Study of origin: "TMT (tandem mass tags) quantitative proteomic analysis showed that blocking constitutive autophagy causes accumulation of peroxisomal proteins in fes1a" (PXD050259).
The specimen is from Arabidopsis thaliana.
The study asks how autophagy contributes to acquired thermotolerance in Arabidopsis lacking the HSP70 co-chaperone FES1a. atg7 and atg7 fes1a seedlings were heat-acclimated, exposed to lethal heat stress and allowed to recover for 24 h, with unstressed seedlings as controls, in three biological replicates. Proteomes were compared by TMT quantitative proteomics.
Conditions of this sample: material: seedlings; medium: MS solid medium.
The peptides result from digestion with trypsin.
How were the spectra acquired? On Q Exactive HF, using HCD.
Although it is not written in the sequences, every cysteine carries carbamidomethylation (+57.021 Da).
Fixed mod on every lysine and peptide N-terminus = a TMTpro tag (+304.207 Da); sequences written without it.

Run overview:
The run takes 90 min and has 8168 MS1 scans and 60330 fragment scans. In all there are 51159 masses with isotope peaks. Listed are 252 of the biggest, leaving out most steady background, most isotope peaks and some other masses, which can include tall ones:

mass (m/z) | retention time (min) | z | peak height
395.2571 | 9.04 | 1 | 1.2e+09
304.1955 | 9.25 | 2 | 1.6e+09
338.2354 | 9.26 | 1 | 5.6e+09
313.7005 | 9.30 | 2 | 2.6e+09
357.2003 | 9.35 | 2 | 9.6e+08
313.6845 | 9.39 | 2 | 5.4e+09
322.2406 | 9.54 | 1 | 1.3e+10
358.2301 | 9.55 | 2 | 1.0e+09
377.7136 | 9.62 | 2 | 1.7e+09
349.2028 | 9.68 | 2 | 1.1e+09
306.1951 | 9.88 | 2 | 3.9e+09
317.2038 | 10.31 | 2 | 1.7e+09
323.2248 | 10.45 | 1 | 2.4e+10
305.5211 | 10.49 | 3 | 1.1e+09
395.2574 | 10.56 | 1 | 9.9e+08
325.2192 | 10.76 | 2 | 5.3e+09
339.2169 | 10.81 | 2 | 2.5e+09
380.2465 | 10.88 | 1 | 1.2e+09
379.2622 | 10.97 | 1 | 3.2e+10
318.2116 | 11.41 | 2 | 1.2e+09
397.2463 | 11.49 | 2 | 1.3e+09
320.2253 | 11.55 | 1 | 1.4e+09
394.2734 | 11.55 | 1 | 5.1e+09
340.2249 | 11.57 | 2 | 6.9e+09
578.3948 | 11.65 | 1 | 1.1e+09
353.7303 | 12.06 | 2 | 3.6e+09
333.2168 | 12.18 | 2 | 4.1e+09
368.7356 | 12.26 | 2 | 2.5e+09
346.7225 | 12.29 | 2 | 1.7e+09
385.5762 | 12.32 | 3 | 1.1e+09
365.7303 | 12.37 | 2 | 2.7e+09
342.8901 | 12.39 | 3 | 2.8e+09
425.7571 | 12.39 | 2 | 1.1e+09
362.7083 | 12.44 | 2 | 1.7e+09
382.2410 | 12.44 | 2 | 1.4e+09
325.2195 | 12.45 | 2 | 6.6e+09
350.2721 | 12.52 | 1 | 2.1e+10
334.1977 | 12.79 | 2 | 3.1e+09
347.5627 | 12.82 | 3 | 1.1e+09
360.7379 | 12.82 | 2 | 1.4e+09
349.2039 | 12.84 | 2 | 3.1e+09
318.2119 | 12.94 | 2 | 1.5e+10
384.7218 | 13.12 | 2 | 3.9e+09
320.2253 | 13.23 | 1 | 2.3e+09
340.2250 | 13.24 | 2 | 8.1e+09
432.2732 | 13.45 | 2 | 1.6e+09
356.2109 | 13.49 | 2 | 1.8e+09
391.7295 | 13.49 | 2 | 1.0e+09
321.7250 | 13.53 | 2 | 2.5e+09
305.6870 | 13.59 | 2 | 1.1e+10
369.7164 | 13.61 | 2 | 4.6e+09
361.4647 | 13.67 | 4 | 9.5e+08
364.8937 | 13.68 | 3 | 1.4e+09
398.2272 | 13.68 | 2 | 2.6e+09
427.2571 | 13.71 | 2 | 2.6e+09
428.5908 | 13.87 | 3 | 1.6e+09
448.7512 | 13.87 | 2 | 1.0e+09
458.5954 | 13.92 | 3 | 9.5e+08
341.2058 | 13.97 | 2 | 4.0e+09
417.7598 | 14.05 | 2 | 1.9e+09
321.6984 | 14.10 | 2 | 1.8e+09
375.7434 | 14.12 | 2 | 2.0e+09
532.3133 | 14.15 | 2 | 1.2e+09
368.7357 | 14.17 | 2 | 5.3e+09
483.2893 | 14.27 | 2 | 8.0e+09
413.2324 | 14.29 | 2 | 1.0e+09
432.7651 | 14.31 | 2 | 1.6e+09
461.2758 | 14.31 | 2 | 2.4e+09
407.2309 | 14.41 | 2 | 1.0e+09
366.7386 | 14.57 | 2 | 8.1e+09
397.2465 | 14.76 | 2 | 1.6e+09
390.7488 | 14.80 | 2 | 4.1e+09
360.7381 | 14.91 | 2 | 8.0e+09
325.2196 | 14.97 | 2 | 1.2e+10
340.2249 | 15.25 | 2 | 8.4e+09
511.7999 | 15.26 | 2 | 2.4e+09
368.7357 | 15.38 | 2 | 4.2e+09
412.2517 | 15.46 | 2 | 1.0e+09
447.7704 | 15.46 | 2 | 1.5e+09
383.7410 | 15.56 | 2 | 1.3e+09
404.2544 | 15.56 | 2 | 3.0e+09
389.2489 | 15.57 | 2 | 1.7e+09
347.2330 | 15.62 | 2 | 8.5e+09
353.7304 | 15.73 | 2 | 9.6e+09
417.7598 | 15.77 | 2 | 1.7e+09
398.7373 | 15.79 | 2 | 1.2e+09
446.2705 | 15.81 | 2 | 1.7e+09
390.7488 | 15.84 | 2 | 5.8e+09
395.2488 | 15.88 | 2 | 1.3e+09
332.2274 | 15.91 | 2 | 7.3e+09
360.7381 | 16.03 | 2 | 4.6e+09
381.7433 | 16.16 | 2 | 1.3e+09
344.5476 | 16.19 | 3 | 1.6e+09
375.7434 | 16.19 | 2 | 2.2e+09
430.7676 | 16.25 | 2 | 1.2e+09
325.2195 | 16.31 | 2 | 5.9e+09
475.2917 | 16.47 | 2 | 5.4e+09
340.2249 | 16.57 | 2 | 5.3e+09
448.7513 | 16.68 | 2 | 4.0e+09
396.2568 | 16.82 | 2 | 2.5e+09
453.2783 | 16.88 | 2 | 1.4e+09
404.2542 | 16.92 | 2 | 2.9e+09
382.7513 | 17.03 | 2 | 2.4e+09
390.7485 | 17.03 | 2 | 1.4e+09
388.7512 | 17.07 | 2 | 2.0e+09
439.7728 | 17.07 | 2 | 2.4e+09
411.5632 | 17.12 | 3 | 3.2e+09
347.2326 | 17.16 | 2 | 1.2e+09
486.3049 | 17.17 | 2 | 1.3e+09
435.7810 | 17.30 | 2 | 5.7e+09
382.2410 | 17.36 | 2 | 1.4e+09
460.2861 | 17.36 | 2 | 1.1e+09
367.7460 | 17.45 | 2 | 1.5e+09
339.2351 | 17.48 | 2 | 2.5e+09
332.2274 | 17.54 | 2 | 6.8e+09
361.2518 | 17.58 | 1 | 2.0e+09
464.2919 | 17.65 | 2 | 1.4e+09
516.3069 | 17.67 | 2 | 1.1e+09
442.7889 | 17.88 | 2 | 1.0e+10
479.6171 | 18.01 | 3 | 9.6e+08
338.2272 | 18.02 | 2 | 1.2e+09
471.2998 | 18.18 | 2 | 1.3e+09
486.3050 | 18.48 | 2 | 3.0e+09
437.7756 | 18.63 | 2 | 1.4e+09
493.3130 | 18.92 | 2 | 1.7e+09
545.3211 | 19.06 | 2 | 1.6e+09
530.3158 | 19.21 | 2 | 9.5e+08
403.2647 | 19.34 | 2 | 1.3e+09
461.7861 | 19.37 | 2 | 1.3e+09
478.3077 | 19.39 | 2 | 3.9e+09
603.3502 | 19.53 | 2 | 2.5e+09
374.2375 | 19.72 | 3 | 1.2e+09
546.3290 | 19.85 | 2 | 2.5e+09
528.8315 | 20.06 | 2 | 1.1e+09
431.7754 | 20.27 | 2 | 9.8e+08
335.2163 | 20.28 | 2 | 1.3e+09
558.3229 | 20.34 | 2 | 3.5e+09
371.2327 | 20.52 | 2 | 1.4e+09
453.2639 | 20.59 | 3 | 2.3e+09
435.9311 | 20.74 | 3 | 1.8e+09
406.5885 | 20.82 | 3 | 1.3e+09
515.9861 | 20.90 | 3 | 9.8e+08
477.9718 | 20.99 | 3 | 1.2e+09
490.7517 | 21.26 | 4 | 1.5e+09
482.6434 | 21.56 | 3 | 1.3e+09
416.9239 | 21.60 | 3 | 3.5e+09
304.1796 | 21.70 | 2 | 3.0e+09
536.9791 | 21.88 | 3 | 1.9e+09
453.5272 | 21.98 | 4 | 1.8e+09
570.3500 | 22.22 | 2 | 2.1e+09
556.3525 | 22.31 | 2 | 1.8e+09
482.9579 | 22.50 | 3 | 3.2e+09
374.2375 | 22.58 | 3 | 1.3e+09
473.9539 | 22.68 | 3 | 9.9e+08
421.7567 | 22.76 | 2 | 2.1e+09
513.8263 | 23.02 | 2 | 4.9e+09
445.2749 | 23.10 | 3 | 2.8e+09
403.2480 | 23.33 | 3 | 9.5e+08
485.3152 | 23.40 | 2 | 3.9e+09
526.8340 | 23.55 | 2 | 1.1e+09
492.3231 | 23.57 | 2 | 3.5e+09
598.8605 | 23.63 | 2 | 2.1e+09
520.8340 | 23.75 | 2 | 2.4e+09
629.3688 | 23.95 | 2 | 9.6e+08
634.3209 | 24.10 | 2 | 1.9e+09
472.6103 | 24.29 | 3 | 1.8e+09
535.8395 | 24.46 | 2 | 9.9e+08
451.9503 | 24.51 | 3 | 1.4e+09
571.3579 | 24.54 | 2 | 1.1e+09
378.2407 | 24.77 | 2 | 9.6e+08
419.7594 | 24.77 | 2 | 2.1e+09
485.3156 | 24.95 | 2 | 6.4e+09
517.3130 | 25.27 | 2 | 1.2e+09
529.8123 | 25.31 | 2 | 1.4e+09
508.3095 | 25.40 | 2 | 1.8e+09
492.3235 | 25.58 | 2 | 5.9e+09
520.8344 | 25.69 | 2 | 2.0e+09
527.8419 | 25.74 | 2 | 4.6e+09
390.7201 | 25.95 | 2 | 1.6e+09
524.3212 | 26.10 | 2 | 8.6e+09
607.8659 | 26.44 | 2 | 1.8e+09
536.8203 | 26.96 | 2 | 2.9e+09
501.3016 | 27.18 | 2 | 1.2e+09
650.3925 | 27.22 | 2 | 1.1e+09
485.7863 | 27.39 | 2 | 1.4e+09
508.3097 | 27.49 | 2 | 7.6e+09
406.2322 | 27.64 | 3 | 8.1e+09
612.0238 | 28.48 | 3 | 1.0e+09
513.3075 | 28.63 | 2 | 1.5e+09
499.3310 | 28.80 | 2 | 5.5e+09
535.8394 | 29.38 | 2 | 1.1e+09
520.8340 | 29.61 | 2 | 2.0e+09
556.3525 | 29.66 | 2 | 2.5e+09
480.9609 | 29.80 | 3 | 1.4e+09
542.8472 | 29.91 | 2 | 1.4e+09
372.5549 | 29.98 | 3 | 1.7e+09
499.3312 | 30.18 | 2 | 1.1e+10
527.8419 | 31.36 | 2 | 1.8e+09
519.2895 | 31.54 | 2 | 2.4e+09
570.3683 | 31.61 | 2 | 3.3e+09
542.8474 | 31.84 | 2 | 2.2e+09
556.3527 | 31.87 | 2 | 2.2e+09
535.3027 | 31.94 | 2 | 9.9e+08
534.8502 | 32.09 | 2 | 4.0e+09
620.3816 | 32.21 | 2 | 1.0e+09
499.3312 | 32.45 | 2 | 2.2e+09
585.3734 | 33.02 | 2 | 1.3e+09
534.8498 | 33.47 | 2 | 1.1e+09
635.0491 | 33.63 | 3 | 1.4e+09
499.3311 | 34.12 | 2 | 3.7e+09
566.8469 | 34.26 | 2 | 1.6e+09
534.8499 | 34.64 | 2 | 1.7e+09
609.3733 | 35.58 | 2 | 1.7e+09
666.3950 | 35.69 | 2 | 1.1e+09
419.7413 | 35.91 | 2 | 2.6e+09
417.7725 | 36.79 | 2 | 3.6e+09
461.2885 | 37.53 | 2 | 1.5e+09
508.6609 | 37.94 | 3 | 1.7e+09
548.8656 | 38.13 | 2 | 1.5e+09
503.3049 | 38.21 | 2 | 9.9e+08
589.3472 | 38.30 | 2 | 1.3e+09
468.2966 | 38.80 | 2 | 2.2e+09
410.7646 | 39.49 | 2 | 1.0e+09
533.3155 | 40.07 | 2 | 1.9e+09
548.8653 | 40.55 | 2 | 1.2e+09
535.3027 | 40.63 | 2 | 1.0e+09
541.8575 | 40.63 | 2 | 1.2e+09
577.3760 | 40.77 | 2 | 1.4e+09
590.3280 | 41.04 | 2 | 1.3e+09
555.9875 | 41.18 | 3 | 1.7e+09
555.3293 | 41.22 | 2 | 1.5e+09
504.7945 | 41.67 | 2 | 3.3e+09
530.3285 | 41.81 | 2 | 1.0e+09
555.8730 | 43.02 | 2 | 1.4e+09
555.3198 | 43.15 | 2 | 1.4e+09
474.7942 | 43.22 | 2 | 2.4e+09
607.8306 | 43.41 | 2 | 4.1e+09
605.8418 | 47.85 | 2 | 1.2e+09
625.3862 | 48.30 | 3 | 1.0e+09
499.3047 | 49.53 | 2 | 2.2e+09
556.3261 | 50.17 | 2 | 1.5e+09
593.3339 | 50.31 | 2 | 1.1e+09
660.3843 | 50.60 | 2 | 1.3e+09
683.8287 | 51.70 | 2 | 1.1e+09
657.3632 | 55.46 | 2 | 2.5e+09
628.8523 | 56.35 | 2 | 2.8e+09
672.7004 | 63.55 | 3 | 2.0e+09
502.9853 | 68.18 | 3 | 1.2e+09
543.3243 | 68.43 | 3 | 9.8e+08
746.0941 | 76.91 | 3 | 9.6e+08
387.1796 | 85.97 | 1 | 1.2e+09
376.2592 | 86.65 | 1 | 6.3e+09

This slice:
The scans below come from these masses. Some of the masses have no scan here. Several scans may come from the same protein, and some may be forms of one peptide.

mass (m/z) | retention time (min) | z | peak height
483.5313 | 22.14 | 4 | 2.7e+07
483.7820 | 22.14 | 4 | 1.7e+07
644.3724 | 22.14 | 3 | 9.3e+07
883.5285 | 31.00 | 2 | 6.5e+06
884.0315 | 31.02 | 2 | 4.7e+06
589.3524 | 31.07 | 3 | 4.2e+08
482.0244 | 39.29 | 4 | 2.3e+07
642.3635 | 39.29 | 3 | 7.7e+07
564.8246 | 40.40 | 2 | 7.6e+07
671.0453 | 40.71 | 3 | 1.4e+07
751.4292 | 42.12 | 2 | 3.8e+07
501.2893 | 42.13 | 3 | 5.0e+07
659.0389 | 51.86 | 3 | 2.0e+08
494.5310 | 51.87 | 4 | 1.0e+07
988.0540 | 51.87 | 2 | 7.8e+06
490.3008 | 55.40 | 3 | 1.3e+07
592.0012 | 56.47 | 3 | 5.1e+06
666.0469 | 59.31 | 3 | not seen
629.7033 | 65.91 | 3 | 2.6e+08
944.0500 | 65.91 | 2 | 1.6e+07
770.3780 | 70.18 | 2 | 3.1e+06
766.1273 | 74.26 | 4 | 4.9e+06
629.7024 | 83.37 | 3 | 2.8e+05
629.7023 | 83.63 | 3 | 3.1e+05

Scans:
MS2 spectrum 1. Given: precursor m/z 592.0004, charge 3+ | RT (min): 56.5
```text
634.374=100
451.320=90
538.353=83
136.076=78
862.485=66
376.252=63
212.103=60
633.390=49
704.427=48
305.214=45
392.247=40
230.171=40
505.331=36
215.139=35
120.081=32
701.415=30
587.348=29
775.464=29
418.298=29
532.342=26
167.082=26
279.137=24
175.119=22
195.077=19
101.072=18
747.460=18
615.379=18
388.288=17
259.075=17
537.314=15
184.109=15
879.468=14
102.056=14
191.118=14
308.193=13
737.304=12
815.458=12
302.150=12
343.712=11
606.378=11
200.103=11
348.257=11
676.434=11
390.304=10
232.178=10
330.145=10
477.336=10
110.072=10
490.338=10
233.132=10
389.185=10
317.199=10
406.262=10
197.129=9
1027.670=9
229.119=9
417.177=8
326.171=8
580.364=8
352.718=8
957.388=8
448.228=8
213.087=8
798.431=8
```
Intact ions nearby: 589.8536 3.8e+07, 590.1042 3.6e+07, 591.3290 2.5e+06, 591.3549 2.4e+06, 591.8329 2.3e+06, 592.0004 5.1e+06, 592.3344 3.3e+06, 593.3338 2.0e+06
Proposed peptide: SIEIDPNYSK 0.99
Protein: Tetratricopeptide repeat (TPR)-like superfamily protein (TPR8, F4JG03)
Interpreted peaks:
imm E: 102.056
imm Y: 136.076
intact tag: 305.214
IDP internal: 326.171
b1: 392.247
y1: 451.320
a2: 477.336
b2: 505.331
y2: 538.353
a3: 606.378
b3: 634.374
y3: 701.415
b4: 747.460
y4-NH3: 798.431
y4: 815.458
b5: 862.485

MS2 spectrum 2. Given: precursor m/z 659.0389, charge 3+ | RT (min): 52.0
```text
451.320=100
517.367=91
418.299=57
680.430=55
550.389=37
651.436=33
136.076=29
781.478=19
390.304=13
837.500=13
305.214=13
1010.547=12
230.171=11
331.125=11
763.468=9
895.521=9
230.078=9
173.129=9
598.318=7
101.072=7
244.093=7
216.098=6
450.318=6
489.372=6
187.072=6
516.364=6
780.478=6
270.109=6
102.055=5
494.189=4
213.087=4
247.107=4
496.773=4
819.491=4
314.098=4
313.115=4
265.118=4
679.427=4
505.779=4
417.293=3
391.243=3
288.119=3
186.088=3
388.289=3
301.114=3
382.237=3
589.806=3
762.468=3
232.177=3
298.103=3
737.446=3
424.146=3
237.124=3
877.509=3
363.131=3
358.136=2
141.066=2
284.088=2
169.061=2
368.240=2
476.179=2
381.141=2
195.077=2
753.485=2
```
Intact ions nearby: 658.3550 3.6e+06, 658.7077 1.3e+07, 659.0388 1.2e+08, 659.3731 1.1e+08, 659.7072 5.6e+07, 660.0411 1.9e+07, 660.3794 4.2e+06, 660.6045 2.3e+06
Proposed peptide: LVYTNDQGETVK 0.99
Protein: Ferredoxin--NADP reductase, leaf isozyme 2, chloroplastic (LFNR2, Q8W493)
Interpreted peaks:
imm Q: 101.072
imm E: 102.055
imm Y: 136.076
GE-H2O internal: 169.061
QG internal: 186.088
GE internal: 187.072
TN internal: 216.098
ND internal: 230.078
YT-CO internal: 237.124
DQ internal: 244.093
YT-H2O internal: 247.107
YT internal: 265.118
GET-H2O internal: 270.109
GET internal: 288.119
DQG internal: 301.114
intact tag: 305.214
TND-H2O internal: 313.115
TND internal: 331.125
NDQ internal: 358.136
a1: 390.304
b1: 418.299
y1: 451.320
a2: 489.372
YTND internal: 494.189
b2: 517.367
y2: 550.389
y3: 651.436
b3: 680.430
a4: 753.485
y4-H2O: 762.468
b4-H2O: 763.468
y4: 780.478
b4: 781.478
y5-H2O: 819.491
y5: 837.500
b5-H2O: 877.509
b5: 895.521
b6: 1010.547

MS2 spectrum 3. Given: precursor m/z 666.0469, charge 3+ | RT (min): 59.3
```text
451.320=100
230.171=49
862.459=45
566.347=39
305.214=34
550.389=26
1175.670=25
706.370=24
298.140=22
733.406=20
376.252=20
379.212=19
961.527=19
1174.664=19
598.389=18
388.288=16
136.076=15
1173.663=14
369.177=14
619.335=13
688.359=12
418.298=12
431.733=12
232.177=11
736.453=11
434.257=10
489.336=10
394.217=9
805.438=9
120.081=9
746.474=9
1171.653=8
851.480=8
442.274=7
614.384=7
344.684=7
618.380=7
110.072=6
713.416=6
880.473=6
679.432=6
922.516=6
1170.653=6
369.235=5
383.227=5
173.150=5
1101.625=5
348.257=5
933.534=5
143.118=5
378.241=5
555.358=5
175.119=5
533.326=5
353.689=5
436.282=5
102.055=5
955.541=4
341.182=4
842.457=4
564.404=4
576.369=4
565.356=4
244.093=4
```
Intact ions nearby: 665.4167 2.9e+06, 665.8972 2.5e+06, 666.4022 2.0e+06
Proposed peptide: EGQSVGVIADGIDK 0.99
Protein: Ferredoxin--NADP reductase, leaf isozyme 2, chloroplastic (LFNR2, Q8W493)
Interpreted peaks:
imm E: 102.055
ADG internal: 244.093
intact tag: 305.214
b1: 434.257
y1: 451.320
y2: 566.347
b3: 619.335
y3: 679.432
b4-H2O: 688.359
b4: 706.370
y4: 736.453
b5: 805.438
y5: 851.480
b6: 862.459
y6: 922.516
a7: 933.534
b7: 961.527
y9-NH3: 1174.664
y9-NH3 iso1: 1175.670

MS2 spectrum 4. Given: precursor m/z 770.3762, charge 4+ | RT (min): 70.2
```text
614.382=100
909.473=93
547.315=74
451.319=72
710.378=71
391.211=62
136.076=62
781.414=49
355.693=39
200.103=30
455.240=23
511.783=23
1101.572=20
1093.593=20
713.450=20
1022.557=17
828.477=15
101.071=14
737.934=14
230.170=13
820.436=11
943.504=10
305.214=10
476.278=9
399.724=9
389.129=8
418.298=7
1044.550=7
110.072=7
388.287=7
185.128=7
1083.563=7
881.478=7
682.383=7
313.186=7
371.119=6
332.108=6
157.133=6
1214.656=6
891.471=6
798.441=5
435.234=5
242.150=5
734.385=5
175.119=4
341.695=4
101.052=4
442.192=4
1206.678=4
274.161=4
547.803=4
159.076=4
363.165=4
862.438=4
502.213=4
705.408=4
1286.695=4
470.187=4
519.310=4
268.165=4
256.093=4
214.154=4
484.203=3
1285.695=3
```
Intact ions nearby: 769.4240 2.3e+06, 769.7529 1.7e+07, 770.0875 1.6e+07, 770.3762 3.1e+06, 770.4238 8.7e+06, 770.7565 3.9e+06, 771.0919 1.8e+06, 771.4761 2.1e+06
Proposed peptide: ITADDAPGETWHM[Oxidation]VFSHQGEIPYR as its M+1 isotope 0.75
Protein: Ferredoxin--NADP reductase, leaf isozyme 2, chloroplastic (LFNR2, Q8W493), if the peptide is right
Interpreted peaks:
imm Q: 101.071
imm H: 110.072
imm Y: 136.076
y1: 175.119
intact tag: 305.214
b1: 418.298
y3: 435.234
b4: 705.408
y6: 734.385
b5: 820.436
y7: 862.438
b6: 891.471

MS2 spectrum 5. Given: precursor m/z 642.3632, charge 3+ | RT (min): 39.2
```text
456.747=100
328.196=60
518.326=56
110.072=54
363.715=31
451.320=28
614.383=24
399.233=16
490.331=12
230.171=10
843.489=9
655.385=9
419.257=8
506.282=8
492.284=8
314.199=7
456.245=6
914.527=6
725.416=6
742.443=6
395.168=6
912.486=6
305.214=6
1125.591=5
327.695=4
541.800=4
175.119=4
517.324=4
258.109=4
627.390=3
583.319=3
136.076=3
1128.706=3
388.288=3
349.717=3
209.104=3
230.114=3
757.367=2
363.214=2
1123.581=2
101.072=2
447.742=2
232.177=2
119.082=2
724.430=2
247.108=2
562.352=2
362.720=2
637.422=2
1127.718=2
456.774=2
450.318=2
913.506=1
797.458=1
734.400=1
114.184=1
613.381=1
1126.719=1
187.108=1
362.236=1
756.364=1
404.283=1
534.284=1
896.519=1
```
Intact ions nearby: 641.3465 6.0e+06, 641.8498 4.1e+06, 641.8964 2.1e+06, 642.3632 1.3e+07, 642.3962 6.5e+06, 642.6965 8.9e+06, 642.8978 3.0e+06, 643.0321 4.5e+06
Proposed peptide: GGVHAADVATQYK 0.99
Protein: Mitochondrial outer membrane protein porin 2 (VDAC2, Q9FJX3)
Interpreted peaks:
imm Q: 101.072
imm H: 110.072
imm Y: 136.076
HA internal: 209.104
TQ internal: 230.114
AAD internal: 258.109
intact tag: 305.214
b4(2+): 328.196
b1: 362.236
y3-NH3(2+): 363.214
b5(2+): 363.715
HAAD internal: 395.168
b6(2+): 399.233
b2: 419.257
b7-H2O(2+): 447.742
y1: 451.320
b7(2+): 456.747
a3: 490.331
b8(2+): 506.282
b3: 518.326
b9(2+): 541.800
b10-H2O(2+): 583.319
y2: 614.383
a4: 627.390
b4: 655.385
y3-H2O: 724.430
y3-NH3: 725.416
y3: 742.443
b6: 797.458
y4: 843.489
y5-H2O: 896.519
b7: 912.486
y5: 914.527

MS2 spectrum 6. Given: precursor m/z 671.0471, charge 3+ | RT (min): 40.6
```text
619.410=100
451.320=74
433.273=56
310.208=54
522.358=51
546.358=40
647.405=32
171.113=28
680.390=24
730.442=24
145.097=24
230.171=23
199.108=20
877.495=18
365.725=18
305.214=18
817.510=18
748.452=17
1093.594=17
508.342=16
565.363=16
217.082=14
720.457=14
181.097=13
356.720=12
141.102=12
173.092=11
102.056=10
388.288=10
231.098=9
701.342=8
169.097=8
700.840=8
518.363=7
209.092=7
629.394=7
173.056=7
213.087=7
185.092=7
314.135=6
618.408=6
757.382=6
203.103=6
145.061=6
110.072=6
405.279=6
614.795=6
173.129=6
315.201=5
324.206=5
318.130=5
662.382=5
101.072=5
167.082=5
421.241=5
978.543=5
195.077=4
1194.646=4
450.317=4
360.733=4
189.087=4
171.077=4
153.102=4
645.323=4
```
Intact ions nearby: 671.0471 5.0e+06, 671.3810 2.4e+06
Proposed peptide: QITTETDTPTPAK 0.99
Protein: Ferredoxin--NADP reductase, leaf isozyme 2, chloroplastic (LFNR2, Q8W493)
Interpreted peaks:
imm Q: 101.072
imm E: 102.056
PA-CO internal: 141.102
PA internal: 169.097
TP-CO internal: 171.113
TP-H2O internal: 181.097
TT-H2O internal: 185.092
TD-CO internal: 189.087
TP internal: 199.108
TT internal: 203.103
TE-H2O internal: 213.087
TD internal: 217.082
TE internal: 231.098
intact tag: 305.214
y3(2+): 310.208
DTP internal: 314.135
TDT internal: 318.130
y4(2+): 360.733
a1: 405.279
b1: 433.273
y1: 451.320
a2: 518.363
y2: 522.358
b2: 546.358
y3: 619.410
b3-H2O: 629.394
b3: 647.405
y4: 720.457
b4-H2O: 730.442
b4: 748.452
y5: 817.510
b5: 877.495
b6: 978.543

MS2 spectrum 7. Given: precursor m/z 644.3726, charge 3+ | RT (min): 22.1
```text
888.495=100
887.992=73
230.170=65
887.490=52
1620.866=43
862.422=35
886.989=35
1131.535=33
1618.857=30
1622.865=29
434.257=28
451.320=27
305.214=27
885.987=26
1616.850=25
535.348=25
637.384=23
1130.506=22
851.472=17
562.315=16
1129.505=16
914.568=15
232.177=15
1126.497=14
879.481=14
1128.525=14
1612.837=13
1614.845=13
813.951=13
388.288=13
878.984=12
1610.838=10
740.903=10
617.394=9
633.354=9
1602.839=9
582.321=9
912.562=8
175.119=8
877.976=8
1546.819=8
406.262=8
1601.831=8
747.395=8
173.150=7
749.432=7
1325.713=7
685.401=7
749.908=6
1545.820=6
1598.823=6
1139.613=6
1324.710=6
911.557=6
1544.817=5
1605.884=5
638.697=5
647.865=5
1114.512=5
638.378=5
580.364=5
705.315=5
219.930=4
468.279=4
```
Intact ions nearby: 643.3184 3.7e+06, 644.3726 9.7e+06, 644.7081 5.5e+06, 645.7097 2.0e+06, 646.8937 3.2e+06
Proposed peptide: EQANDKGEK 0.99
Protein: Ferredoxin--NADP reductase, leaf isozyme 2, chloroplastic (LFNR2, Q8W493)
Interpreted peaks:
intact tag: 305.214
a1: 406.262
b1: 434.257
y1: 451.320
y4(2+): 535.348
b2: 562.315
y2: 580.364
b3: 633.354
y3: 637.384
p-NH3(3+): 638.697
b6(2+): 647.865
y7(2+): 685.401
b8(2+): 740.903
b4: 747.395
y8(2+): 749.432
b5: 862.422

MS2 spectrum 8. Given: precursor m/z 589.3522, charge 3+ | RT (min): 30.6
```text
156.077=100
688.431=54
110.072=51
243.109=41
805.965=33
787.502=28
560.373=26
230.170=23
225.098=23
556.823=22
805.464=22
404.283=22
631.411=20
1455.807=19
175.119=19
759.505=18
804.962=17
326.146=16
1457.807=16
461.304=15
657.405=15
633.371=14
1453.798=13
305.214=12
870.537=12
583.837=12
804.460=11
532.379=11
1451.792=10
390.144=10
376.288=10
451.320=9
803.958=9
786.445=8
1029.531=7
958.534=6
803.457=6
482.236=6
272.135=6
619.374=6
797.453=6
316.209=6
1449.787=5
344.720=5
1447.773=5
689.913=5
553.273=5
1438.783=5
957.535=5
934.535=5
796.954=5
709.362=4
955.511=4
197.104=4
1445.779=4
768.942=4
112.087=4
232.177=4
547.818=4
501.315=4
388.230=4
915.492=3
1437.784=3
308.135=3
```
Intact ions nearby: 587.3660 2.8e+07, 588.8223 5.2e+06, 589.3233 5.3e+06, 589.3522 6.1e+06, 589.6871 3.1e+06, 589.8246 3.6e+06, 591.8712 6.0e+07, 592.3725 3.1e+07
Proposed peptide: KNEEGVIVNR 0.90
Protein: Ferredoxin--NADP reductase, leaf isozyme 2, chloroplastic (LFNR2, Q8W493)
Interpreted peaks:
imm R-NH3: 112.087
y1: 175.119
y2-NH3: 272.135
intact tag: 305.214
y3: 388.230
y4: 501.315
b5(2+): 583.837
b6(2+): 633.371
y6: 657.405
b7(2+): 689.913
y7: 786.445
y8: 915.492
y9: 1029.531

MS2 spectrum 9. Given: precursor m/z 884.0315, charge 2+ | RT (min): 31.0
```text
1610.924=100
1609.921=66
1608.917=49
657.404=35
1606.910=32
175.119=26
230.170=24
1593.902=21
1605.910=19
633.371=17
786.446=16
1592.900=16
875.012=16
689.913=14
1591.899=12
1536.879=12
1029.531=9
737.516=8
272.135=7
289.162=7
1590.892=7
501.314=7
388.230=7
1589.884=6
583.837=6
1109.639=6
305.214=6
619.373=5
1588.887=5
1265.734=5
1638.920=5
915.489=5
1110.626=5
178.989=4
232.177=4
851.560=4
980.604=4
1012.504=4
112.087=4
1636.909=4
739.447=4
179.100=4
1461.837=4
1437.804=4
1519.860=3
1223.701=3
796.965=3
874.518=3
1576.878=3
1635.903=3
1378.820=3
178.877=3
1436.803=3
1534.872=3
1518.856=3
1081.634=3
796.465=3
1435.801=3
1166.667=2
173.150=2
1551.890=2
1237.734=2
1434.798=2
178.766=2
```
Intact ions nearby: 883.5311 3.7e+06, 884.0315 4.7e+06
Proposed peptide: KNEEGVIVNR as its M+1 isotope 0.99
Protein: Ferredoxin--NADP reductase, leaf isozyme 2, chloroplastic (LFNR2, Q8W493)
Interpreted peaks:
imm R-NH3: 112.087
y1: 175.119
y2-NH3: 272.135
y2: 289.162
intact tag: 305.214
y3: 388.230
y4: 501.314
b5(2+): 583.837
b6(2+): 633.371
y6: 657.404
b7(2+): 689.913
b1: 737.516
b8(2+): 739.447
y7: 786.446
b9(2+): 796.465
b9(2+) iso1: 796.965
b2: 851.560
p-H2O(2+): 874.518
p-NH3(2+): 875.012
y8: 915.489
b3: 980.604
y9-NH3: 1012.504
y9: 1029.531
b4: 1109.639
b5: 1166.667
a6: 1237.734
b6: 1265.734
b7: 1378.820

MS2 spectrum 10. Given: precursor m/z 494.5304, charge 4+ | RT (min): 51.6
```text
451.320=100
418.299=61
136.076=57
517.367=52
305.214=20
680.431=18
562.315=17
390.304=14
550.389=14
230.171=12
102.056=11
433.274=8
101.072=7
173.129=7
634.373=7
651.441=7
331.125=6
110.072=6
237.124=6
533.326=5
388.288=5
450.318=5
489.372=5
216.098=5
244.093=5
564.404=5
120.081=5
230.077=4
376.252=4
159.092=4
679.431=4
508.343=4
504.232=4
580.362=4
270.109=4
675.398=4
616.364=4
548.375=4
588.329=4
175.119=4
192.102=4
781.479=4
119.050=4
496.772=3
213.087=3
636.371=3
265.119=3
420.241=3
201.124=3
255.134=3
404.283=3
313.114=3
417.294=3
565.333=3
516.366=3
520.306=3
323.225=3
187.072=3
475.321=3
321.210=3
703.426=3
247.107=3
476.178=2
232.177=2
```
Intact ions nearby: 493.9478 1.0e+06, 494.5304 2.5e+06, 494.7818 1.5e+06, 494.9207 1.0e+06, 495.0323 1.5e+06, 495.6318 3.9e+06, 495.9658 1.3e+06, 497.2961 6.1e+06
The same neutral mass as scan 2, in a different charge state and at about the same time. The peaks in common include scan 2's b1, b2, b3, b4, y1, y2 and y3.
Proposed peptide: LVYTNDQGETVK 0.99
Protein: Ferredoxin--NADP reductase, leaf isozyme 2, chloroplastic (LFNR2, Q8W493)
Interpreted peaks:
imm Q: 101.072
imm E: 102.056
imm Y: 136.076
TV-CO internal: 173.129
GE internal: 187.072
TV internal: 201.124
TN internal: 216.098
ND internal: 230.077
YT-CO internal: 237.124
DQ internal: 244.093
YT-H2O internal: 247.107
YT internal: 265.119
intact tag: 305.214
TND-H2O internal: 313.114
TND internal: 331.125
a1: 390.304
b1: 418.299
y1: 451.320
a2: 489.372
b2: 517.367
y2: 550.389
y3: 651.441
b3: 680.431
b4: 781.479

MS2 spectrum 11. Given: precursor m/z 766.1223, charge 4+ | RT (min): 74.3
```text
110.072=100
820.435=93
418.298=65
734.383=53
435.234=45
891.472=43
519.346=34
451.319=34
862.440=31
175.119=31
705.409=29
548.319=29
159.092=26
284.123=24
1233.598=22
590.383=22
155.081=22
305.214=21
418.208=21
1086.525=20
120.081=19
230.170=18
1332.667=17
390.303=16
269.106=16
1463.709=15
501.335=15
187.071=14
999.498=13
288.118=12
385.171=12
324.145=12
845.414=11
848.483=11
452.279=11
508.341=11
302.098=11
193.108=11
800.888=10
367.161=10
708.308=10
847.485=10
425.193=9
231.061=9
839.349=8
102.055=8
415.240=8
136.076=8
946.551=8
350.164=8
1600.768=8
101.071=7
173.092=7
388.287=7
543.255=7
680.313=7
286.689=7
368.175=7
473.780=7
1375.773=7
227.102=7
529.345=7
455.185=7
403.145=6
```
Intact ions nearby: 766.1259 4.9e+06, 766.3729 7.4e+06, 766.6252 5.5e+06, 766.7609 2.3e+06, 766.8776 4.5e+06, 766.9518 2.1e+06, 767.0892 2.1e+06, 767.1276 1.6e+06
Proposed peptide: ITADDAPGETWHMVFSHQGEIPYR 0.99
Protein: Ferredoxin--NADP reductase, leaf isozyme 2, chloroplastic (LFNR2, Q8W493)
Interpreted peaks:
imm Q: 101.071
imm E: 102.055
imm H: 110.072
imm F: 120.081
imm Y: 136.076
PG internal: 155.081
imm W: 159.092
TA internal: 173.092
y1: 175.119
AD internal: 187.071
DD internal: 231.061
HM internal: 269.106
DAP internal: 284.123
TAD internal: 288.118
ADD internal: 302.098
intact tag: 305.214
WH internal: 324.145
HMV internal: 368.175
PGET internal: 385.171
a1: 390.303
TADD internal: 403.145
y3-NH3: 418.208
b1: 418.298
TWH internal: 425.193
y3: 435.234
WHM internal: 455.185
b2-H2O: 501.335
b2: 519.346
y4: 548.319
b3: 590.383
b4: 705.409
PGETWH internal: 708.308
y6: 734.383
y13(2+): 800.888
b5: 820.435
y7-NH3: 845.414
y7: 862.440
b6: 891.472
y8: 999.498
y9: 1086.525
y10: 1233.598
y11: 1332.667
y12: 1463.709
y13: 1600.768

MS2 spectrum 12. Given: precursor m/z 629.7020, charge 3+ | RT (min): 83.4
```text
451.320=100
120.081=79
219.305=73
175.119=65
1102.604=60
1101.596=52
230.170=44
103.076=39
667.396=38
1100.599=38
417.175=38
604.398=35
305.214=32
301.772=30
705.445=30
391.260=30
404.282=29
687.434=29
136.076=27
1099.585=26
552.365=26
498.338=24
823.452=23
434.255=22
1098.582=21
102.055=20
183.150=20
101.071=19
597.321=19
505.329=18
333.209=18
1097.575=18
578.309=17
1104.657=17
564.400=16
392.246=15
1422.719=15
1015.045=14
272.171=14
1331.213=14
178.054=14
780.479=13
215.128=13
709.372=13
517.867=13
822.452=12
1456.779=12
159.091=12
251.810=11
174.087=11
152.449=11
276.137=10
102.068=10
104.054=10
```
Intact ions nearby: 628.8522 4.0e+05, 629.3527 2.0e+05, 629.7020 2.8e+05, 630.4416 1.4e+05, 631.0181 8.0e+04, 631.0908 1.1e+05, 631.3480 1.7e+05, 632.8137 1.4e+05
Proposed peptide: SLVTVSSEIDTK 0.99
Protein: Mitochondrial outer membrane protein porin 2 (VDAC2, Q9FJX3)
Interpreted peaks:
imm E: 102.055
intact tag: 305.214
b1: 392.246
y1: 451.320
b2: 505.329
y2: 552.365
b3: 604.398
y3: 667.396
b4-H2O: 687.434
b4: 705.445
y4: 780.479

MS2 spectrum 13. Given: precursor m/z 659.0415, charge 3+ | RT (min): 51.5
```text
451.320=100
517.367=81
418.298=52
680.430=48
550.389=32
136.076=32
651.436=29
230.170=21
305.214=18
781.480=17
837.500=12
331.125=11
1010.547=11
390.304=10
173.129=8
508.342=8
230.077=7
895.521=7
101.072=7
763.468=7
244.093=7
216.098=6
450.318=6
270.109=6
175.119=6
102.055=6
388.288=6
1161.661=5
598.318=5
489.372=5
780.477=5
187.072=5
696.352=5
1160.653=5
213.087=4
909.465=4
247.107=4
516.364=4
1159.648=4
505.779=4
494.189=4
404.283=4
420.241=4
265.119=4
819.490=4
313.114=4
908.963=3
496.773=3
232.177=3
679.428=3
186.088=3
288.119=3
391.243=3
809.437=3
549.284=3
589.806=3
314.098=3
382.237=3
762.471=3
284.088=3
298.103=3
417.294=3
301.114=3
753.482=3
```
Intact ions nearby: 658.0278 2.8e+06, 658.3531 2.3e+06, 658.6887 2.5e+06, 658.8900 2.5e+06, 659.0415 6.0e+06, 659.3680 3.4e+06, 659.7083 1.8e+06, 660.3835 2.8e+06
The same precursor as scan 2. Recurring here: that scan's b4, b5, b6, y1, y2, y3, y4 and y5.
Proposed peptide: LVYTNDQGETVK 0.99
Protein: Ferredoxin--NADP reductase, leaf isozyme 2, chloroplastic (LFNR2, Q8W493)
Interpreted peaks:
imm Q: 101.072
imm E: 102.055
imm Y: 136.076
QG internal: 186.088
GE internal: 187.072
TN internal: 216.098
ND internal: 230.077
DQ internal: 244.093
YT-H2O internal: 247.107
YT internal: 265.119
GET-H2O internal: 270.109
GET internal: 288.119
DQG internal: 301.114
intact tag: 305.214
TND-H2O internal: 313.114
TND internal: 331.125
a1: 390.304
b1: 418.298
y1: 451.320
a2: 489.372
YTND internal: 494.189
b2: 517.367
y2: 550.389
y3: 651.436
b3: 680.430
a4: 753.482
y4-H2O: 762.471
b4-H2O: 763.468
y4: 780.477
b4: 781.480
y5-H2O: 819.490
y5: 837.500
b5: 895.521
b6: 1010.547

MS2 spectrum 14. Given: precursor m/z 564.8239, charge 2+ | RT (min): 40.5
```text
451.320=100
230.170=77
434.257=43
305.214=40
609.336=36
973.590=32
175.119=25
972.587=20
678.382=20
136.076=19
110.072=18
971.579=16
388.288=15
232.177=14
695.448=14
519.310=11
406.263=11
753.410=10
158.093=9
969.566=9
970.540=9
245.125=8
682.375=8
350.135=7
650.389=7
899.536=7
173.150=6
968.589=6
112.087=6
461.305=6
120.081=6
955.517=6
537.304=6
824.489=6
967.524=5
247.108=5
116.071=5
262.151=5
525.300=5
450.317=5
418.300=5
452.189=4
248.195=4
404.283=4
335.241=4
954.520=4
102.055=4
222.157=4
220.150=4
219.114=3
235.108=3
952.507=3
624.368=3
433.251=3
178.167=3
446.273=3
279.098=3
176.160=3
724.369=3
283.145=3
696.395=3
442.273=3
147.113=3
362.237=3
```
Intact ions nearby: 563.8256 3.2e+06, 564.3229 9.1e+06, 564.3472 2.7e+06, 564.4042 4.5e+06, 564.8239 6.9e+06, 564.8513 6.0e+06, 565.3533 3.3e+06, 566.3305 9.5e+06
Proposed peptide: VDYAISR as its M+1 isotope 0.99
Protein: Ferredoxin--NADP reductase, leaf isozyme 2, chloroplastic (LFNR2, Q8W493)
Interpreted peaks:
imm R-NH3: 112.087
imm Y: 136.076
y1-NH3: 158.093
y1: 175.119
y2-NH3: 245.125
y2: 262.151
intact tag: 305.214
b1: 404.283
y4: 446.273
b2: 519.310
y5: 609.336
b3: 682.375
y6: 724.369
b4: 753.410

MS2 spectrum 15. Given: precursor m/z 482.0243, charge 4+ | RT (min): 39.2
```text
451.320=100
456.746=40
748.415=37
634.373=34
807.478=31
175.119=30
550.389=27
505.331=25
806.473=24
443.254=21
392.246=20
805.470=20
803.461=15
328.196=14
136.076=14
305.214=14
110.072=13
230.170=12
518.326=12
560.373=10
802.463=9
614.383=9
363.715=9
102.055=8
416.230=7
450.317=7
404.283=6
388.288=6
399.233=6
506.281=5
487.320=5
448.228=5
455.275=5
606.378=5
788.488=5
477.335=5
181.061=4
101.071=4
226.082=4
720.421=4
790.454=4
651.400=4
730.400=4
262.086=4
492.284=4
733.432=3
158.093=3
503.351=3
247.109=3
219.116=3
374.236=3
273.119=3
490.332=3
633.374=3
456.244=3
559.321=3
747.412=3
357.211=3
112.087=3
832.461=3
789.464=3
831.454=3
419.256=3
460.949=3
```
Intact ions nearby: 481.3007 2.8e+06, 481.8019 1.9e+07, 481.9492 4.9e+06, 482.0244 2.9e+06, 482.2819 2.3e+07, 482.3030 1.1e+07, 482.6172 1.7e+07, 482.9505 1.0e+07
Same neutral mass as scan 5, in a different charge state and at about the same time. Recurring here: scan 5's b3, b4(2+), b5(2+), b6(2+), b7(2+), b8(2+), y1 and y2.
Proposed peptide: GGVHAADVATQYK 0.99
Protein: Mitochondrial outer membrane protein porin 2 (VDAC2, Q9FJX3)
Interpreted peaks:
imm Q: 101.071
imm H: 110.072
imm Y: 136.076
intact tag: 305.214
b4(2+): 328.196
b5(2+): 363.715
b6(2+): 399.233
b2: 419.256
y1: 451.320
b7(2+): 456.746
a3: 490.332
b8(2+): 506.281
b3: 518.326
y2: 614.383

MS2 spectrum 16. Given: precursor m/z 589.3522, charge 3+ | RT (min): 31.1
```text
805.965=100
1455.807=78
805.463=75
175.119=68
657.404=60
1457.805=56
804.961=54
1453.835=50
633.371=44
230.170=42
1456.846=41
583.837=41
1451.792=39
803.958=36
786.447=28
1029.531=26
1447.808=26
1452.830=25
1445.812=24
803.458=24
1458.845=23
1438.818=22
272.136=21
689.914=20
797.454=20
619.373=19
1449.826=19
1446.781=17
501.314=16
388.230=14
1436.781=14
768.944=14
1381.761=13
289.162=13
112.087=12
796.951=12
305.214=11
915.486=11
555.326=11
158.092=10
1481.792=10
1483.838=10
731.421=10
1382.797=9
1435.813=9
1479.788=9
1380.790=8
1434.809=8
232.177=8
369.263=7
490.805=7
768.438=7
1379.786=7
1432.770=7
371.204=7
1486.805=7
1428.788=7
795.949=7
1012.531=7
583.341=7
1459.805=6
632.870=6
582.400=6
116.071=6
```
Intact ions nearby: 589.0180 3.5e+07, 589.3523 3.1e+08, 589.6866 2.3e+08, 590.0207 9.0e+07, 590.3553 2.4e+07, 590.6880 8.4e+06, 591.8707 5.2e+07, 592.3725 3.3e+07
Same precursor as scan 8. The peaks in common include scan 8's b7(2+), y1, y3, y4, y6, y7, y8 and y9.
Proposed peptide: KNEEGVIVNR 0.99
Protein: Ferredoxin--NADP reductase, leaf isozyme 2, chloroplastic (LFNR2, Q8W493)
Interpreted peaks:
imm R-NH3: 112.087
y1-NH3: 158.092
y1: 175.119
y2-NH3: 272.136
y2: 289.162
intact tag: 305.214
b1(2+): 369.263
y3-NH3: 371.204
y3: 388.230
b3(2+): 490.805
y4: 501.314
b4(2+): 555.326
b5(2+): 583.837
b6(2+): 633.371
y6: 657.404
b7(2+): 689.914
y7-H2O: 768.438
y7: 786.447
y8: 915.486
y9: 1029.531

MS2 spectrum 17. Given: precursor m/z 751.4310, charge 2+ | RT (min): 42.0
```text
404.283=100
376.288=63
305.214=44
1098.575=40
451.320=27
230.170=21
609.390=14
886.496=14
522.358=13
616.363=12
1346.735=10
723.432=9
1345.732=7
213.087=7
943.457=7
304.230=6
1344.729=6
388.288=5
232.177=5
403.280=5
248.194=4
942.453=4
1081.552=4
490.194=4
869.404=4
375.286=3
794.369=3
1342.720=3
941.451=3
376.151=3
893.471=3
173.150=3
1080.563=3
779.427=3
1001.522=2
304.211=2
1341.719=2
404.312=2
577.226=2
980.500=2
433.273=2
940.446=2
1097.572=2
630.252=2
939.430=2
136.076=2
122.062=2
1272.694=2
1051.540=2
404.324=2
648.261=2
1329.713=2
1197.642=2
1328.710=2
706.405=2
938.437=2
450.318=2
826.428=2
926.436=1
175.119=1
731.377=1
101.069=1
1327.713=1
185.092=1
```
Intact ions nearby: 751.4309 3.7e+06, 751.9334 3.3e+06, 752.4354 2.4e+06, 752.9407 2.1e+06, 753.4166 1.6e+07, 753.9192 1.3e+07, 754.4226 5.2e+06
Proposed peptide: VPDYNSAK 0.99
Protein: Mitochondrial outer membrane protein porin 2 (VDAC2, Q9FJX3)
Interpreted peaks:
imm Y: 136.076
PD-CO internal: 185.092
PD internal: 213.087
intact tag: 305.214
PDY internal: 376.151
a1: 376.288
b1: 404.283
y1: 451.320
PDYN internal: 490.194
y2: 522.358
PDYNS internal: 577.226
y3: 609.390
b3: 616.363
PDYNSA internal: 648.261
y4-NH3: 706.405
y4: 723.432
b4: 779.427
y5: 886.496
b5: 893.471
b6: 980.500
y6: 1001.522
b7: 1051.540
y7-H2O: 1080.563
y7-NH3: 1081.552
y7: 1098.575

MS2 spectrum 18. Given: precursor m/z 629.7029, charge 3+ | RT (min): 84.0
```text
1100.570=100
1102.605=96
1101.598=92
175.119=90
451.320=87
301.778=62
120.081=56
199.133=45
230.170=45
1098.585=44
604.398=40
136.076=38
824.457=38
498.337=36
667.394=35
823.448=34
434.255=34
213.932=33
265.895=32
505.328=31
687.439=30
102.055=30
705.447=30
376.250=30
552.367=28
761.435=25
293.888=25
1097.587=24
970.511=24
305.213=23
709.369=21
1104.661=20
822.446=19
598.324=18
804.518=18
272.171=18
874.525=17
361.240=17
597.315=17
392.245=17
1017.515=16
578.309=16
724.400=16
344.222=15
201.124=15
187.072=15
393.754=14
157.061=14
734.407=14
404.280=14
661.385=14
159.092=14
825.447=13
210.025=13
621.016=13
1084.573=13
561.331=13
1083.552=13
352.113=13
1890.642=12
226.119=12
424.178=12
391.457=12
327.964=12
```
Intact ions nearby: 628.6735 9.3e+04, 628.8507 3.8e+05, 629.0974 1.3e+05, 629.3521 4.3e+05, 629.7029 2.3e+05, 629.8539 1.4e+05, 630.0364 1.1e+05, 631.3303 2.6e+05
Same precursor as scan 12. Recurring here: scan 12's b1, b2, b3, b4, y1, y2 and y3.
Proposed peptide: SLVTVSSEIDTK 0.99
Protein: Mitochondrial outer membrane protein porin 2 (VDAC2, Q9FJX3)
Interpreted peaks:
imm E: 102.055
intact tag: 305.213
b1: 392.245
y1: 451.320
b2: 505.328
y2: 552.367
b3: 604.398
y3: 667.394
b4-H2O: 687.439
b4: 705.447
b5: 804.518

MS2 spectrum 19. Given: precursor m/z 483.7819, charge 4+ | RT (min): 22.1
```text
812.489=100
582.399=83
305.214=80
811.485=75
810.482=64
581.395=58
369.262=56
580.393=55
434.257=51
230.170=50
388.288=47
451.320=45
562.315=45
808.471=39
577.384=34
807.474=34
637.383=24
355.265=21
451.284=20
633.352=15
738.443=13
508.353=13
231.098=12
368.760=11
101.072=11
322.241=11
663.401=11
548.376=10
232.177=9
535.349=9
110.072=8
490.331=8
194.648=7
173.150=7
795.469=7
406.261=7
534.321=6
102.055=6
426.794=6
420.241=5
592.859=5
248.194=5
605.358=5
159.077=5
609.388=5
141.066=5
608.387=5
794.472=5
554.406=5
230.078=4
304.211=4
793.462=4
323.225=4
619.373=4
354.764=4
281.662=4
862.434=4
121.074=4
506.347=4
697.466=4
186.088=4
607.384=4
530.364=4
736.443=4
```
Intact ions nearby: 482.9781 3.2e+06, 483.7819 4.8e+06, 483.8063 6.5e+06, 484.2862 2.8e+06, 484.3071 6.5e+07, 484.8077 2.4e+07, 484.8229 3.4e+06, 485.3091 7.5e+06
Proposed peptide: EQANDKGEK as its M+1 isotope 0.99
Protein: Ferredoxin--NADP reductase, leaf isozyme 2, chloroplastic (LFNR2, Q8W493)
Interpreted peaks:
imm Q: 101.072
imm E: 102.055
intact tag: 305.214
a1: 406.261
b1: 434.257
y1: 451.320
a2: 534.321
y4(2+): 535.349
b2: 562.315
y5(2+): 592.859
a3: 605.358
y3-H2O: 619.373
b3: 633.352
y3: 637.383

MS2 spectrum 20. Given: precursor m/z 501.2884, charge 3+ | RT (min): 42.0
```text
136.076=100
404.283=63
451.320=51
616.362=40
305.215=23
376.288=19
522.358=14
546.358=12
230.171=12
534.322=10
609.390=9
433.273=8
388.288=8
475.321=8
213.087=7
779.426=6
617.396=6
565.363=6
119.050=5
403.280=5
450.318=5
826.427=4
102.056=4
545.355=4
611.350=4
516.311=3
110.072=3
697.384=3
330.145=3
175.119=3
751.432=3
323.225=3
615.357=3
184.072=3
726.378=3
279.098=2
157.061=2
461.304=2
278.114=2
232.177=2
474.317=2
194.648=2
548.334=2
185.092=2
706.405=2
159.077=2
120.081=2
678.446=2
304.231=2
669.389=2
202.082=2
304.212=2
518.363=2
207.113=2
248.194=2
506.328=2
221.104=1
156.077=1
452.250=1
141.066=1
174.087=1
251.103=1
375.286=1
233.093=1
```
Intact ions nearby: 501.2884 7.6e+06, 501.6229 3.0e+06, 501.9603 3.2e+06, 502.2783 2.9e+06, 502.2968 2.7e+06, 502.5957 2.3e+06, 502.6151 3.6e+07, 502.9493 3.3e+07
Same neutral mass as scan 17, at another charge and at about the same time. The peaks in common include that scan's b1, b3, b4, y1, y2 and y3.
Proposed peptide: VPDYNSAK 0.98
Protein: Mitochondrial outer membrane protein porin 2 (VDAC2, Q9FJX3)
Interpreted peaks:
imm Y: 136.076
SA-H2O internal: 141.066
SA internal: 159.077
NS-CO internal: 174.087
NS-H2O internal: 184.072
PD-CO internal: 185.092
NS internal: 202.082
PD internal: 213.087
DY-CO internal: 251.103
YN internal: 278.114
DY internal: 279.098
intact tag: 305.215
a1: 376.288
b1: 404.283
y1: 451.320
y2: 522.358
y3: 609.390
b3: 616.362
y4-NH3: 706.405
p(2+): 751.432
b4: 779.426

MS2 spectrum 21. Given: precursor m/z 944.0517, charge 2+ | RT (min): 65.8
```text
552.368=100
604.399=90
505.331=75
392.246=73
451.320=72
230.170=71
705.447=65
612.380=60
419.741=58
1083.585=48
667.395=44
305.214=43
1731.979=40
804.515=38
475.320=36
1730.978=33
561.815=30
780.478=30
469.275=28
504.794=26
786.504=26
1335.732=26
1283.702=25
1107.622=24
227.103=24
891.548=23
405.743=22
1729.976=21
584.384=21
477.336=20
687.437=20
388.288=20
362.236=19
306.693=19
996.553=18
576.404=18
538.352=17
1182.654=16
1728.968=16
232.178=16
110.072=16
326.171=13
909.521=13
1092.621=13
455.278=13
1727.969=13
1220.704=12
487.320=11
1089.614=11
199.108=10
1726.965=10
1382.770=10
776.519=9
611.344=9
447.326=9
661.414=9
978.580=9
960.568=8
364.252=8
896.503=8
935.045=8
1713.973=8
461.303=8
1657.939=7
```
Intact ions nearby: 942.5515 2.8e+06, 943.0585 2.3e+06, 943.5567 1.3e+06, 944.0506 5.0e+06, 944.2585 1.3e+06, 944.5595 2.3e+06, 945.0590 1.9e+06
The same neutral mass as scan 18, at another charge, but 18 min earlier. Shared peaks include that scan's b1, b2, b3, b4, b5, y1, y2 and y3.
Proposed peptide: SLVTVSSEIDTK 0.99
Protein: Mitochondrial outer membrane protein porin 2 (VDAC2, Q9FJX3)
Interpreted peaks:
intact tag: 305.214
a1: 364.252
b1: 392.246
y1: 451.320
a2: 477.336
b2-H2O: 487.320
b2: 505.331
y2: 552.368
a3: 576.404
b3: 604.399
y3: 667.395
b4-H2O: 687.437
b4: 705.447
a5: 776.519
y4: 780.478
b5-H2O: 786.504
b5: 804.515
b6: 891.548
y5: 909.521
p-H2O(2+): 935.045
b7-H2O: 960.568
b7: 978.580
y6: 996.553
y7: 1083.585
b8-H2O: 1089.614
b8: 1107.622
y8: 1182.654
b9: 1220.704
y9: 1283.702
b10: 1335.732
y10: 1382.770

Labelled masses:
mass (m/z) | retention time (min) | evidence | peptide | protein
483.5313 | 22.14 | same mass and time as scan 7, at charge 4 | EQANDKGEK | LFNR2
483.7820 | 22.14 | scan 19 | EQANDKGEK as its M+1 isotope | LFNR2
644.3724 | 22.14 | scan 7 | EQANDKGEK | LFNR2
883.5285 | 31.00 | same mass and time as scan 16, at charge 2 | KNEEGVIVNR | LFNR2
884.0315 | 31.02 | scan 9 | KNEEGVIVNR as its M+1 isotope | LFNR2
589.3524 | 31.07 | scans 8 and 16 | KNEEGVIVNR | LFNR2
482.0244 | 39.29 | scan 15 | GGVHAADVATQYK | VDAC2
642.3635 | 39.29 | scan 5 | GGVHAADVATQYK | VDAC2
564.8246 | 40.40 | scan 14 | VDYAISR as its M+1 isotope | LFNR2
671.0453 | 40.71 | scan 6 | QITTETDTPTPAK | LFNR2
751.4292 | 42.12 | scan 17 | VPDYNSAK | VDAC2
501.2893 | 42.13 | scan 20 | VPDYNSAK | VDAC2
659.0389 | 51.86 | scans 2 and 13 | LVYTNDQGETVK | LFNR2
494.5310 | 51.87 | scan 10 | LVYTNDQGETVK | LFNR2
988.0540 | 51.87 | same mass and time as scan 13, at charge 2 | LVYTNDQGETVK | LFNR2
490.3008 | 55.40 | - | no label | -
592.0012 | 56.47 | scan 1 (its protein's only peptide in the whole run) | SIEIDPNYSK | TPR8 (rests on one peptide)
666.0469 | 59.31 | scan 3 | EGQSVGVIADGIDK | LFNR2
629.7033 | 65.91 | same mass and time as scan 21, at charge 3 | SLVTVSSEIDTK | VDAC2
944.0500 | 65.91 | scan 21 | SLVTVSSEIDTK | VDAC2
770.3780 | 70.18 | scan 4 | ITADDAPGETWHM[Oxidation]VFSHQGEIPYR as its M+1 isotope (uncertain) | LFNR2, if the peptide is right
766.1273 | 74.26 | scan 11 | ITADDAPGETWHMVFSHQGEIPYR | LFNR2
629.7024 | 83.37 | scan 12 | SLVTVSSEIDTK | VDAC2
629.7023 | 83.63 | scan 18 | SLVTVSSEIDTK | VDAC2

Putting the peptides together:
- Scans 2, 3, 6, 7, 8, 9, 10, 11, 13, 14, 16 and 19: 7 peptides of Ferredoxin--NADP reductase, leaf isozyme 2, chloroplastic (LFNR2, Q8W493). These scans cover residues 57-69, 77-86, 103-140, 173-184 and 284-299 of its 369 residues. Scan 4 may belong here too.
- Scans 5, 12, 15, 17, 18, 20 and 21: 3 peptides of Mitochondrial outer membrane protein porin 2 (VDAC2, Q9FJX3). These scans cover residues 49-61, 98-105 and 249-260 of its 276 residues.